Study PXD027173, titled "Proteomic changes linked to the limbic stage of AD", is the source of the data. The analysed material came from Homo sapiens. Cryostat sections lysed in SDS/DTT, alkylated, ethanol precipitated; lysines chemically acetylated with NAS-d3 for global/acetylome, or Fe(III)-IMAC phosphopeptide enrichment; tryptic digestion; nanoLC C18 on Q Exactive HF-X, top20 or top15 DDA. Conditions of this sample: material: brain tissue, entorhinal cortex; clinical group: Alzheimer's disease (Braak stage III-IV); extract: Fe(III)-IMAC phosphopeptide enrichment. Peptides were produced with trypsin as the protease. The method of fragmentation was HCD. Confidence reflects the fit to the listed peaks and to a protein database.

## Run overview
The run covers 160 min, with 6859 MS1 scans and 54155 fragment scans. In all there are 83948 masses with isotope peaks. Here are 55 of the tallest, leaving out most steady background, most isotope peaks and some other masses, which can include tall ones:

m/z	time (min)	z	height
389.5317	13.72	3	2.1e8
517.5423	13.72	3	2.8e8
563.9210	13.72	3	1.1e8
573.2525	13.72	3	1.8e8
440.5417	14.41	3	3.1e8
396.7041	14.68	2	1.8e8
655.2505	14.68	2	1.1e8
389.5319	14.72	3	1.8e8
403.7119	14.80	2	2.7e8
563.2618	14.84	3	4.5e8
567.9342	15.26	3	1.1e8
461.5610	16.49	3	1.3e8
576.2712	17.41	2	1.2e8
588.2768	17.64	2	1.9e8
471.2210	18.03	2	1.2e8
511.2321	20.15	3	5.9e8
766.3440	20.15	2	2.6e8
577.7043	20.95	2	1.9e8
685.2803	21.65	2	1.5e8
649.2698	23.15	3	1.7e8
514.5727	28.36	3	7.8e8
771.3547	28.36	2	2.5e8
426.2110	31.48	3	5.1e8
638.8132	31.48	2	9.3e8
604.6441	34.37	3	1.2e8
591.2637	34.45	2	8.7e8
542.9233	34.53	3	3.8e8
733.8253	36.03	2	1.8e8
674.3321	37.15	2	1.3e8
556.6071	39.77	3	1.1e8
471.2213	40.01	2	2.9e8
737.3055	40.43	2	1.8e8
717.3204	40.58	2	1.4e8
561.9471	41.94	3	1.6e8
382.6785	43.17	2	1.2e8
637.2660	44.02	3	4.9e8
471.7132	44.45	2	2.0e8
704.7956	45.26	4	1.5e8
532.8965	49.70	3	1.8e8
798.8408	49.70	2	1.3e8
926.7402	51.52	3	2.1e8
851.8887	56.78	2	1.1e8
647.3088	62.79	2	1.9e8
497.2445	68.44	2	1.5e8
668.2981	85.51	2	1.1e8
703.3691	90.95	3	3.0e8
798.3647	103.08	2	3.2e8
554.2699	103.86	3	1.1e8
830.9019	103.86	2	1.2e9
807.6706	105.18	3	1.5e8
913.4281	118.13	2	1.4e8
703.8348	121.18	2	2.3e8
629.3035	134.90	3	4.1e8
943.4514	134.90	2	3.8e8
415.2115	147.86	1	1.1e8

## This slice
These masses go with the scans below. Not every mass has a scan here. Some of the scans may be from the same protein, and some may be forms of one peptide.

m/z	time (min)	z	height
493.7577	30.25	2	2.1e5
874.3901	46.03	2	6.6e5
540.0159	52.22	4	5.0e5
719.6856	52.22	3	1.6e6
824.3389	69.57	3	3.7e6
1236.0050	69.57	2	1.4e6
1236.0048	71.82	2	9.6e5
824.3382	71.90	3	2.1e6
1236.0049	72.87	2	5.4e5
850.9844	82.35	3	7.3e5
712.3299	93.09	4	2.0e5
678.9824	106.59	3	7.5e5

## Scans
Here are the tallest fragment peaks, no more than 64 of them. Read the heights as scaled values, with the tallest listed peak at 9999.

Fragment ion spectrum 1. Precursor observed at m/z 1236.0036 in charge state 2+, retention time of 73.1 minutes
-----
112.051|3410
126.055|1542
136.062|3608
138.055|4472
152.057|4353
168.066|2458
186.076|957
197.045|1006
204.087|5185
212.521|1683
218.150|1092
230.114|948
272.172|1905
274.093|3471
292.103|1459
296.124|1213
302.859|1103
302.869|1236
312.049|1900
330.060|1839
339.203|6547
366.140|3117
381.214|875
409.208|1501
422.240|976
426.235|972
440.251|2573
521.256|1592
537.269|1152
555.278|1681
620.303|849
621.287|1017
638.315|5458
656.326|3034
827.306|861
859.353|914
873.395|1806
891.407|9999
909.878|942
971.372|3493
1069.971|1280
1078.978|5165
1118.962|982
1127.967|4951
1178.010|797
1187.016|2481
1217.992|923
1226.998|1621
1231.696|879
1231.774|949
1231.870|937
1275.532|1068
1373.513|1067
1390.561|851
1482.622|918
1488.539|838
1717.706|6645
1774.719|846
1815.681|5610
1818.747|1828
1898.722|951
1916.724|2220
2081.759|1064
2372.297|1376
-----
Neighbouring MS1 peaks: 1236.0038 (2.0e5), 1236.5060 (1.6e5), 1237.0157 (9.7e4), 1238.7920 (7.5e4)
Peaks accounted for:
- y(2), 218.15
- y(5), 521.26
- y(9), 971.37
- y(13), 1373.51
- y(14), 1488.54
- y(17), 1815.68
- y(18), 1916.72
- y(21) 2+, 1127.97
- b(5), 555.28
- b(6), 656.33
- y(9)-H3PO4, 873.40
- y(13)-H3PO4, 1275.53
- y(14)-H3PO4, 1390.56
- y(17)-H3PO4, 1717.71
- y(17)-H3PO4 2+, 859.35
- y(18)-H3PO4, 1818.75
- y(18)-H2O, 1898.72
- y(18)-H3PO4 2+, 909.88
- y(21)-H3PO4 2+, 1078.98
- y(21)-H2O 2+, 1118.96
- b(3)-H2O, 296.12
- b(4)-H2O, 409.21
- b(5)-H2O, 537.27
- b(6)-H2O, 638.32
- b(14)-H2O, 1482.62
- p-H3PO4 2+, 1187.02
- p-H2O 2+, 1227.00
- QT internal, 230.11
- PLQ internal, 339.20
- SPLQ internal, 426.24
- PLQT internal, 440.25
Peptide matches:
1. ESPLQTPTEDGSEEPGS[+79.9663]ETSDAK (confidence 45%)
2. ESPLQTPTEDGS[+79.9663]EEPGSETSDAK (confidence 40%)
3. none of these (confidence 15%)
The peaks do not settle the modification site.
Source protein: Microtubule-associated protein tau (MAPT, P10636)

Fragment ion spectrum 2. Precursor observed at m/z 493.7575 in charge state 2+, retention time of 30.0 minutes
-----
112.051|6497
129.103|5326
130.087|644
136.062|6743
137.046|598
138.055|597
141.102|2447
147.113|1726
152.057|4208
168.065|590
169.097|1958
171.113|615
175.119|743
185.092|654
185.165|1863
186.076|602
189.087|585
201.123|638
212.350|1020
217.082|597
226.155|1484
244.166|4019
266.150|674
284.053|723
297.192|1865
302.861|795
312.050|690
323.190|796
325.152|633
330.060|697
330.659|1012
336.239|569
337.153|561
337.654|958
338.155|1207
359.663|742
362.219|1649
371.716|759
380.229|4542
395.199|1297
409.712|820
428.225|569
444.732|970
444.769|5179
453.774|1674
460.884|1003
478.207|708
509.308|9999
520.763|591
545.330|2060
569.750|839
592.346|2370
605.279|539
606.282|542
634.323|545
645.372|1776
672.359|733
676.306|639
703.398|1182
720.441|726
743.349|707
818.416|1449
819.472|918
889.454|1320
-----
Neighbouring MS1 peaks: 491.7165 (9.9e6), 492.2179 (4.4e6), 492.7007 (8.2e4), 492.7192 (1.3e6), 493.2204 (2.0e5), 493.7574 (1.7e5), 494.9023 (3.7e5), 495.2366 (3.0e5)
Peaks accounted for:
- y(1), 147.11
- y(2), 244.17
- y(5), 509.31
- y(7), 818.42
- y(7) 2+, 409.71
- y(8), 889.45
- b(2), 169.10
- b(3), 297.19
- b(4), 478.21
- b(7), 743.35
- y(1)-H2O, 129.10
- y(1)-NH3, 130.09
- y(2)-H2O, 226.16
- y(6)-H3PO4, 592.35
- y(6)-NH3 2+, 337.15
- y(7)-H3PO4, 720.44
- b(4)-H3PO4, 380.23
- b(7)-H3PO4, 645.37
- b(7)-H3PO4 2+, 323.19
- b(8)-H3PO4 2+, 371.72
- a(2), 141.10
- p-H3PO4 2+, 444.77
- PPA internal, 266.15
Peptide matches:
1. PAKT[+79.9663]PPAPK (confidence 99%)
Source protein: Microtubule-associated protein tau (MAPT, P10636)

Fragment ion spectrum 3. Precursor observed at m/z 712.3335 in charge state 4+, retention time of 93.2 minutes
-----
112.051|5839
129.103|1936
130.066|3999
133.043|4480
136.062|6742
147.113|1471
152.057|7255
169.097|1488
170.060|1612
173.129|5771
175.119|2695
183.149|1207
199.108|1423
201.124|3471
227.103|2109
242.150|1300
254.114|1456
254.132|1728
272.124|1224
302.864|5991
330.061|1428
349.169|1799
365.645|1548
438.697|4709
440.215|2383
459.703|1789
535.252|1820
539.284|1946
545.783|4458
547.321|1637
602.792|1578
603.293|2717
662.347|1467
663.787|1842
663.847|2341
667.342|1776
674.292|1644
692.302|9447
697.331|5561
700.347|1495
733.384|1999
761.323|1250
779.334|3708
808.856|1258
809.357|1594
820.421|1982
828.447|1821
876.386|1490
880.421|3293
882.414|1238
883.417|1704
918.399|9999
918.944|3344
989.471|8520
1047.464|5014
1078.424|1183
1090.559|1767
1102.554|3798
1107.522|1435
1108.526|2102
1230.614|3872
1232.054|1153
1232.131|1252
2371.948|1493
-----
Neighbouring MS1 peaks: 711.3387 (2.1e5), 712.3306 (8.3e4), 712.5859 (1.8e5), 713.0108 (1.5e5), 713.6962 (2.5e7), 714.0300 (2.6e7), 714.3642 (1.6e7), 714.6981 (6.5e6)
Peaks accounted for:
- y(1), 147.11
- y(6), 692.30
- y(8), 918.40
- y(8) 2+, 459.70
- y(9), 1078.42
- y(15) 2+, 808.86
- b(8), 779.33
- b(9), 876.39
- b(9) 2+, 438.70
- b(10), 989.47
- b(11), 1102.55
- b(12), 1230.61
- y(1)-H2O, 129.10
- y(6)-H2O, 674.29
- y(8)-H3PO4, 820.42
- b(8)-H2O, 761.32
- PSS-H2O internal, 254.11
- PSS internal, 272.12
- PTPGS internal, 440.22
- PSSPAV internal, 539.28
- immonium C(cam), 133.04
- y(15) 2+ M+1, 809.36
Peptide matches:
1. HPTPGSSDPLIQPSSPAVC[+57.0215]PEPPSS[+79.9663]PK (confidence 65%)
2. HPTPGSSDPLIQPSSPAVC[+57.0215]PEPPS[+79.9663]SPK (confidence 20%)
The peaks do not settle the modification site.
Source protein: Microtubule-associated protein tau (MAPT, P10636)

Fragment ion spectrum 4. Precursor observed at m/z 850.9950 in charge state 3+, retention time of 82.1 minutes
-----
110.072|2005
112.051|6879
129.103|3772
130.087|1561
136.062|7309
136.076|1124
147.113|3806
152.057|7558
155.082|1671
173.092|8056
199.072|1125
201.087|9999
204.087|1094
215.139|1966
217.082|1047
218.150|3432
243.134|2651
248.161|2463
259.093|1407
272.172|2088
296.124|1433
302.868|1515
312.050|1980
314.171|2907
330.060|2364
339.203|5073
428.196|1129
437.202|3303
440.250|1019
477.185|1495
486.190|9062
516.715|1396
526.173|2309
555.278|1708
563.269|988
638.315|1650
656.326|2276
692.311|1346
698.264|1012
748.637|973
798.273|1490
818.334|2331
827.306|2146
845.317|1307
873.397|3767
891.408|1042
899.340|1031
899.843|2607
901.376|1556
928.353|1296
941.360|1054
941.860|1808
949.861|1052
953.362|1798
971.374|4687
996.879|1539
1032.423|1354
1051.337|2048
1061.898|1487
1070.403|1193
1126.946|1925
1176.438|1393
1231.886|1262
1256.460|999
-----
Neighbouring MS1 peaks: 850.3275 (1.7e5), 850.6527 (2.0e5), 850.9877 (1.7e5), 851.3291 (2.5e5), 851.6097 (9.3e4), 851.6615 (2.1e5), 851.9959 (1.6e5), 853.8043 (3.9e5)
Peaks accounted for:
- y(1), 147.11
- y(2), 218.15
- y(9), 971.37
- y(9) 2+, 486.19
- b(2), 217.08
- b(5), 555.28
- b(6), 656.33
- y(1)-H2O, 129.10
- y(1)-NH3, 130.09
- y(9)-H3PO4, 873.40
- y(9)-H2O, 953.36
- y(9)-H3PO4 2+, 437.20
- y(9)-H2O 2+, 477.19
- y(17)-H3PO4 2+, 899.34
- y(18)-H3PO4 2+, 949.86
- b(2)-H2O, 199.07
- b(3)-H2O, 296.12
- b(6)-H2O, 638.32
- p-H3PO4 3+, 818.33
- p-NH3 3+, 845.32
- PLQ internal, 339.20
- PLQT internal, 440.25
Peptide matches:
1. ESPLQTPTEDGS[+79.9663]EEPGSETS[+79.9663]DAK (confidence 30%)
2. ESPLQTPTEDGS[+79.9663]EEPGSET[+79.9663]SDAK (confidence 20%)
3. ESPLQTPTEDGS[+79.9663]EEPGS[+79.9663]ETSDAK (confidence 15%)
4. ESPLQTPT[+79.9663]EDGSEEPGSETS[+79.9663]DAK (confidence 10%)
5. none of these (confidence 25%)
The peaks do not settle the modification site.
Source protein: Microtubule-associated protein tau (MAPT, P10636), if the peptide is right

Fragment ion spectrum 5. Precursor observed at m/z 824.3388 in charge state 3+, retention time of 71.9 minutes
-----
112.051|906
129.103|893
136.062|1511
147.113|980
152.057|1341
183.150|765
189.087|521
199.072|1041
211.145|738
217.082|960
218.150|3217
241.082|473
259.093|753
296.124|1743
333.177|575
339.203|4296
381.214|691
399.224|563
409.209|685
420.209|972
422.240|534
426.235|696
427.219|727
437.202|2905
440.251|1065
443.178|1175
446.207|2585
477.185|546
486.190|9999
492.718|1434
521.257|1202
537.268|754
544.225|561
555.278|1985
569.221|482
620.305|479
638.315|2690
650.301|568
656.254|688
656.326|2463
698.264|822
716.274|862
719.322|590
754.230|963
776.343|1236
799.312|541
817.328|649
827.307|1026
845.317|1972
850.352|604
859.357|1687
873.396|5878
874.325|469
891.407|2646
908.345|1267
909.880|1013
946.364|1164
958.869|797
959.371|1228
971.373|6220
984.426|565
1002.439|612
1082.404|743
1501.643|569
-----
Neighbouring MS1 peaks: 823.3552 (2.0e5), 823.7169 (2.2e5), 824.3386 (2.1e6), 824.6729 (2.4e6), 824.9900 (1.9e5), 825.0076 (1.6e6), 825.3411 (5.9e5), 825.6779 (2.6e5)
Peaks accounted for:
- y(1), 147.11
- y(2), 218.15
- y(3), 333.18
- y(4), 420.21
- y(5), 521.26
- y(6), 650.30
- y(8), 874.33
- y(9), 971.37
- y(9) 2+, 486.19
- y(17) 2+, 908.35
- y(18) 2+, 958.87
- b(2), 217.08
- b(4), 427.22
- b(5), 555.28
- b(6), 656.33
- y(1)-H2O, 129.10
- y(7)-H3PO4, 719.32
- y(8)-H3PO4, 776.34
- y(9)-H3PO4, 873.40
- y(9)-H3PO4 2+, 437.20
- y(9)-H2O 2+, 477.19
- y(10)-H3PO4, 1002.44
- y(10)-H2O, 1082.40
- y(17)-H3PO4 2+, 859.36
- y(18)-H3PO4 2+, 909.88
- b(2)-H2O, 199.07
- b(3)-H2O, 296.12
- b(4)-H2O, 409.21
- b(5)-H2O, 537.27
- b(6)-H2O, 638.32
- a(2), 189.09
- a(4), 399.22
- PL-CO internal, 183.15
- PL internal, 211.15
- EE-H2O internal, 241.08
- EE internal, 259.09
- PLQ internal, 339.20
- SPLQ internal, 426.24
- PLQT internal, 440.25
- PTED internal, 443.18
- y(18) 2+ M+1, 959.37
Peptide matches:
1. ESPLQTPTEDGSEEPGS[+79.9663]ETSDAK (confidence 99%)
Source protein: Microtubule-associated protein tau (MAPT, P10636)

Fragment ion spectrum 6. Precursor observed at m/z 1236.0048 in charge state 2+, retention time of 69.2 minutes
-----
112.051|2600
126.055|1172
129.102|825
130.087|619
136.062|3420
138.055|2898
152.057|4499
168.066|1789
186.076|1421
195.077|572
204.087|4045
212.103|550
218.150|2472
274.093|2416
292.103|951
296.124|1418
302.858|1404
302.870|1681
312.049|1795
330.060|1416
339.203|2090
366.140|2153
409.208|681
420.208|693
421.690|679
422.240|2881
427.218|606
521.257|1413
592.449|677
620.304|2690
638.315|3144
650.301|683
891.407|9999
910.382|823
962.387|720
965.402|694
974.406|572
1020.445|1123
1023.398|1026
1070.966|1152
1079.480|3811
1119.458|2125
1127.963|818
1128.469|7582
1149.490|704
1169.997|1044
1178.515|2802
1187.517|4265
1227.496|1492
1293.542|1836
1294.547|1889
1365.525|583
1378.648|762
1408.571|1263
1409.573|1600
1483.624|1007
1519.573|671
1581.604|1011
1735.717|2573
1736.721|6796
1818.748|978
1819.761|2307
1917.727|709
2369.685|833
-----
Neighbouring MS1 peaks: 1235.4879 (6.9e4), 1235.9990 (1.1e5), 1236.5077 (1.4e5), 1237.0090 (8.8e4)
The same neutral mass as scan 5, in a different charge state, but 3 min earlier. A modification may sit on another residue here, which would move the fragments between the two sites. Recurring here: that scan's b(4), y(2), y(4), y(5) and y(6).
Peaks accounted for:
- y(2), 218.15
- y(4), 420.21
- y(5), 521.26
- y(6), 650.30
- y(9), 891.41
- y(10), 1020.45
- y(11), 1149.49
- y(13), 1293.54
- y(14), 1408.57
- y(17), 1735.72
- y(21) 2+, 1127.96
- b(4), 427.22
- y(1)-H2O, 129.10
- y(1)-NH3, 130.09
- y(18)-H3PO4, 1818.75
- y(21)-NH3 2+, 1119.46
- b(3)-H2O, 296.12
- b(4)-H2O, 409.21
- b(6)-H3PO4, 638.32
- p-NH3 2+, 1227.50
- PLQ internal, 339.20
- y(13) M+1, 1294.55
- y(14) M+1, 1409.57
Peptide matches:
1. ESPLQT[+79.9663]PTEDGSEEPGSETSDAK (confidence 99%)
Source protein: Microtubule-associated protein tau (MAPT, P10636)

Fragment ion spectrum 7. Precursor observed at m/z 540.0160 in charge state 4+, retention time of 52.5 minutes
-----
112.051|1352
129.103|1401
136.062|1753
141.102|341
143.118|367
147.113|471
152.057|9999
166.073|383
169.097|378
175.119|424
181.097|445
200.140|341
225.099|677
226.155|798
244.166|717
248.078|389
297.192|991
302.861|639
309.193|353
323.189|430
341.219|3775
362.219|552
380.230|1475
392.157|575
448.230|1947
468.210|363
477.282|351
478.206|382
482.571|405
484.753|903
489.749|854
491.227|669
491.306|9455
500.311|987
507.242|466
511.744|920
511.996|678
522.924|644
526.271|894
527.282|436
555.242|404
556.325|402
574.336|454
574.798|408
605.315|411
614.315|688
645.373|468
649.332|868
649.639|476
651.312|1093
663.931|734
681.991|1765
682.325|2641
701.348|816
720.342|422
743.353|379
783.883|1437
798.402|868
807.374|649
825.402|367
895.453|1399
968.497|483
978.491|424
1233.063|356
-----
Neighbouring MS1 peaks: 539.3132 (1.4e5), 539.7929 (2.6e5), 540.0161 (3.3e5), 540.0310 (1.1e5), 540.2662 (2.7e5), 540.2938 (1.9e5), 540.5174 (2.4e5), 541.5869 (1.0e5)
Peaks accounted for:
- y(1), 147.11
- y(2), 244.17
- y(3), 341.22
- y(5), 527.28
- y(6), 614.32
- y(7), 701.35
- y(8), 798.40
- y(9), 895.45
- y(9) 2+, 448.23
- y(12) 2+, 651.31
- y(15) 2+, 783.88
- y(15) 3+, 522.92
- y(18) 3+, 649.64
- y(19) 3+, 681.99
- y(19) 4+, 511.74
- y(1)-H2O, 129.10
- y(2)-H2O, 226.16
- y(10)-H3PO4, 978.49
- y(10)-H3PO4 2+, 489.75
- y(16)-H3PO4 2+, 825.40
- b(13)-NH3 2+, 720.34
- b(15)-NH3 2+, 807.37
- PAK internal, 297.19
- PAKT[+79.9663] internal, 478.21
- PPSSGE internal, 555.24
- y(19) 4+ M+1, 512.00
- y(19) 3+ M+1, 682.33
Peptide matches:
1. IPAKT[+79.9663]PPAPKT[+79.9663]PPSSGEPPK (confidence 99%)
Source protein: Microtubule-associated protein tau (MAPT, P10636)

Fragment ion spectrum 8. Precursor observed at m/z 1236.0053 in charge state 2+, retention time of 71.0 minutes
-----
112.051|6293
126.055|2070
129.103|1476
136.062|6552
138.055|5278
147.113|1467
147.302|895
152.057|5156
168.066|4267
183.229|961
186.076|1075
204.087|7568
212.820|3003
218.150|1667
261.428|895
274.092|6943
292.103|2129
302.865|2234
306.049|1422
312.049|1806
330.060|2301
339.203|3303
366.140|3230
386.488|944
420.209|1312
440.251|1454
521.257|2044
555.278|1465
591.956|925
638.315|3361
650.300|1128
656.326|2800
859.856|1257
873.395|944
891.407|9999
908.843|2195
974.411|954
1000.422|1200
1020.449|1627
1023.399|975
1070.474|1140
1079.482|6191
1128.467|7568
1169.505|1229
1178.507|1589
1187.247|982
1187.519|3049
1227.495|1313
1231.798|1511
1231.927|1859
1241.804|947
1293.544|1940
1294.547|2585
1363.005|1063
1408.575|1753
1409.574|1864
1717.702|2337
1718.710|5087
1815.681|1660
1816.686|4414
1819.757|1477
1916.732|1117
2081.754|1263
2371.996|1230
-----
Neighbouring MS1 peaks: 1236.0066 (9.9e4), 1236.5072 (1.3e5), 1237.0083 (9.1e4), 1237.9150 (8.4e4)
Same precursor as scan 6, but 2 min later. A modification may sit on another residue here, which would move the fragments between the two sites. Shared peaks include that scan's y(2), y(4), y(5), y(6), y(9), y(10), y(13) and y(14).
Peaks accounted for:
- y(1), 147.11
- y(2), 218.15
- y(4), 420.21
- y(5), 521.26
- y(6), 650.30
- y(9), 891.41
- y(10), 1020.45
- y(13), 1293.54
- y(14), 1408.58
- y(17), 1815.68
- y(18), 1916.73
- b(5), 555.28
- b(6), 656.33
- y(1)-H2O, 129.10
- y(9)-H2O, 873.40
- y(17)-H3PO4, 1717.70
- b(6)-H2O, 638.32
- p-NH3 2+, 1227.50
- PLQ internal, 339.20
- PLQT internal, 440.25
- y(13) M+1, 1294.55
- y(14) M+1, 1409.57
Peptide matches:
1. ESPLQTPT[+79.9663]EDGSEEPGSETSDAK (confidence 98%)
Source protein: Microtubule-associated protein tau (MAPT, P10636)

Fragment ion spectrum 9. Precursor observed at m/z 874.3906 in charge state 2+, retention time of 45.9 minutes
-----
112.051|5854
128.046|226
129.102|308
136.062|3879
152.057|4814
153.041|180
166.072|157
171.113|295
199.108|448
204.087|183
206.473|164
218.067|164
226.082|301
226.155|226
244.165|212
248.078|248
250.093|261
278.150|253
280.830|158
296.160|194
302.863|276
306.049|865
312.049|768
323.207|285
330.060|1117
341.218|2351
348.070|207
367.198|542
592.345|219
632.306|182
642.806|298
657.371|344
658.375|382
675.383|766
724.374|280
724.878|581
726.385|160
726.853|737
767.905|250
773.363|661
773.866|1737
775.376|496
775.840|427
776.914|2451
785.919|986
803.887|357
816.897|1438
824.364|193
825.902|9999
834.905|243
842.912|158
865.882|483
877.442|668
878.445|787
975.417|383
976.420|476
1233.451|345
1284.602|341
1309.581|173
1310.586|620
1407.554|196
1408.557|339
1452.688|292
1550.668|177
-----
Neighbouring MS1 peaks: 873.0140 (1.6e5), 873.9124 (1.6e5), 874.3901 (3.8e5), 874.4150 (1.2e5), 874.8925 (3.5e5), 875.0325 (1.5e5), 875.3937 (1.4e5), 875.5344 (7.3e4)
Peaks accounted for:
- y(2), 244.17
- y(3), 341.22
- y(9), 975.42
- b(2), 199.11
- b(3), 296.16
- b(4), 367.20
- b(6), 592.35
- b(7), 773.36
- b(13), 1407.55
- y(1)-H2O, 129.10
- y(2)-H2O, 226.16
- y(3)-H2O, 323.21
- y(9)-H3PO4, 877.44
- b(3)-H2O, 278.15
- b(7)-H3PO4, 675.38
- b(13)-H3PO4, 1309.58
- a(2), 171.11
- p-NH3 2+, 865.88
Peptide matches:
1. TPPAPKT[+79.9663]PPSS[+79.9663]GEPPK (confidence 50%)
2. TPPAPKT[+79.9663]PPS[+79.9663]SGEPPK (confidence 40%)
The peaks do not settle the modification site.
Source protein: Microtubule-associated protein tau (MAPT, P10636)

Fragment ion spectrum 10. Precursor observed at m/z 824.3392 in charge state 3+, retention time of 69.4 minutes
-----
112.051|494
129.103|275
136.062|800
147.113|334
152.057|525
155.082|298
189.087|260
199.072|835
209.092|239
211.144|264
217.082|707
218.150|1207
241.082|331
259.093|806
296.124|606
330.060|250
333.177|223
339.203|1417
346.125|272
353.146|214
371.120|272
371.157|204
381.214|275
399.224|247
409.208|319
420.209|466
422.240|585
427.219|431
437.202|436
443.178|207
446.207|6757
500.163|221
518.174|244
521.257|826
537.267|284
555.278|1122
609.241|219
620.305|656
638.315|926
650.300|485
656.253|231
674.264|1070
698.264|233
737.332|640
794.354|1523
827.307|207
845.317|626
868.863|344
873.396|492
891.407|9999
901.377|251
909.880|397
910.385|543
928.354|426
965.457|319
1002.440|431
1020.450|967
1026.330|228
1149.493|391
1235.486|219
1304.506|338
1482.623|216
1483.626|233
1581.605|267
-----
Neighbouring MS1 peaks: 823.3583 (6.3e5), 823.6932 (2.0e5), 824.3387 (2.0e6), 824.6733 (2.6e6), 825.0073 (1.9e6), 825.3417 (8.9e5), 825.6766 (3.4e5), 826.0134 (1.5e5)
The same neutral mass as scan 8, in a different charge state, but 2 min earlier. A modification may sit on another residue here, which would move the fragments between the two sites. Shared peaks include scan 8's b(5), y(1), y(2), y(4), y(5), y(6), y(9) and y(10).
Peaks accounted for:
- y(1), 147.11
- y(2), 218.15
- y(3), 333.18
- y(4), 420.21
- y(5), 521.26
- y(6), 650.30
- y(7), 737.33
- y(8), 794.35
- y(9), 891.41
- y(9) 2+, 446.21
- y(10), 1020.45
- y(11), 1149.49
- b(2), 217.08
- b(4), 427.22
- b(5), 555.28
- b(11), 1235.49
- y(1)-H2O, 129.10
- y(9)-H2O, 873.40
- y(9)-H2O 2+, 437.20
- y(10)-H2O, 1002.44
- y(18)-H3PO4 2+, 909.88
- b(2)-H2O, 199.07
- b(3)-H2O, 296.12
- b(4)-H2O, 409.21
- b(5)-H2O, 537.27
- b(6)-H3PO4, 638.32
- b(9)-H3PO4, 965.46
- b(12)-H2O, 1304.51
- b(14)-H3PO4, 1482.62
- a(2), 189.09
- a(4), 399.22
- PG internal, 155.08
- PL internal, 211.14
- EE-H2O internal, 241.08
- EE internal, 259.09
- PLQ internal, 339.20
- TED internal, 346.13
- EPGS internal, 371.16
- PTED internal, 443.18
- y(18)-H3PO4 2+ M+1, 910.39
- b(14)-H3PO4 M+1, 1483.63
Peptide matches:
1. ESPLQT[+79.9663]PTEDGSEEPGSETSDAK (confidence 85%)
2. ESPLQTPT[+79.9663]EDGSEEPGSETSDAK (confidence 10%)
The peaks do not settle the modification site.
Source protein: Microtubule-associated protein tau (MAPT, P10636)

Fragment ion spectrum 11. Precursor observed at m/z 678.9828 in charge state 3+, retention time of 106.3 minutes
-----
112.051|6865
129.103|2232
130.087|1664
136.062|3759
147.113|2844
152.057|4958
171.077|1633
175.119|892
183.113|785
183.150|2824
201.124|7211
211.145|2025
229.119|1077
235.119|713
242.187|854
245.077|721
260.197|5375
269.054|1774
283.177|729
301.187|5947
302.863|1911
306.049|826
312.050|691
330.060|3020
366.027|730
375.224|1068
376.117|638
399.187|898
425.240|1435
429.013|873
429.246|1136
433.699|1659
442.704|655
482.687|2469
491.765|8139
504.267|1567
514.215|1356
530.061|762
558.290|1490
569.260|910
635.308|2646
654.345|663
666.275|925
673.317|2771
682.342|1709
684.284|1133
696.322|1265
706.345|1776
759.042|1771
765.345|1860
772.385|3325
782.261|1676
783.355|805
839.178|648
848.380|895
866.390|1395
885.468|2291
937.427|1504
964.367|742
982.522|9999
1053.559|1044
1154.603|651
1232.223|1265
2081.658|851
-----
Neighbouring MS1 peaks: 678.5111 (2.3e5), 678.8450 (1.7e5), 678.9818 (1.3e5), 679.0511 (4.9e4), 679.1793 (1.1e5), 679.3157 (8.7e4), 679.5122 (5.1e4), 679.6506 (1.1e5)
Peaks accounted for:
- y(1), 147.11
- y(3), 301.19
- y(5), 429.25
- y(6), 558.29
- y(7), 673.32
- y(8), 772.39
- y(9), 885.47
- y(10), 982.52
- y(10) 2+, 491.77
- y(11), 1053.56
- y(12), 1154.60
- b(2), 269.05
- b(7), 782.26
- y(1)-H2O, 129.10
- y(1)-NH3, 130.09
- y(3)-H2O, 283.18
- b(2)-H3PO4, 171.08
- b(6)-H3PO4, 569.26
- b(7)-H3PO4, 684.28
- b(8)-H3PO4, 783.36
- b(9)-H2O, 964.37
- PTAE internal, 399.19
- PLVD internal, 425.24
- PTAED internal, 514.22
Peptide matches:
1. ST[+79.9663]PTAEDVTAPLVDEGAPGK (confidence 65%)
2. S[+79.9663]TPTAEDVTAPLVDEGAPGK (confidence 30%)
The peaks do not settle the modification site.
Source protein: Microtubule-associated protein tau (MAPT, P10636)

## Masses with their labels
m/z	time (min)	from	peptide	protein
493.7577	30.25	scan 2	PAKT[+79.9663]PPAPK	MAPT
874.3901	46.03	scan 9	TPPAPKT[+79.9663]PPSS[+79.9663]GEPPK (site uncertain)	MAPT
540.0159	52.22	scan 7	IPAKT[+79.9663]PPAPKT[+79.9663]PPSSGEPPK	MAPT
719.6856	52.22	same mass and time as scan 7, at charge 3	IPAKT[+79.9663]PPAPKT[+79.9663]PPSSGEPPK	MAPT
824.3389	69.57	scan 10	ESPLQT[+79.9663]PTEDGSEEPGSETSDAK (site uncertain)	MAPT
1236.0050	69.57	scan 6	ESPLQT[+79.9663]PTEDGSEEPGSETSDAK	MAPT
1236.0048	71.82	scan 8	ESPLQTPT[+79.9663]EDGSEEPGSETSDAK	MAPT
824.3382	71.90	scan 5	ESPLQTPTEDGSEEPGS[+79.9663]ETSDAK	MAPT
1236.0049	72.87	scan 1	ESPLQTPTEDGSEEPGS[+79.9663]ETSDAK (site uncertain)	MAPT
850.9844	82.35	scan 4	ESPLQTPTEDGS[+79.9663]EEPGSETS[+79.9663]DAK (only a guess)	MAPT, if the peptide is right
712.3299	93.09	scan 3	HPTPGSSDPLIQPSSPAVC[+57.0215]PEPPSS[+79.9663]PK (site uncertain)	MAPT
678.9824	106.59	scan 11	ST[+79.9663]PTAEDVTAPLVDEGAPGK (site uncertain)	MAPT

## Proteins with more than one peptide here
- Scans 1, 2, 3, 5, 6, 7, 8, 9, 10 and 11: 6 peptides of Microtubule-associated protein tau (MAPT, P10636). These scans cover residues 45-87, 414-440 and 488-507 of its 758 residues. Scan 4 may belong here too.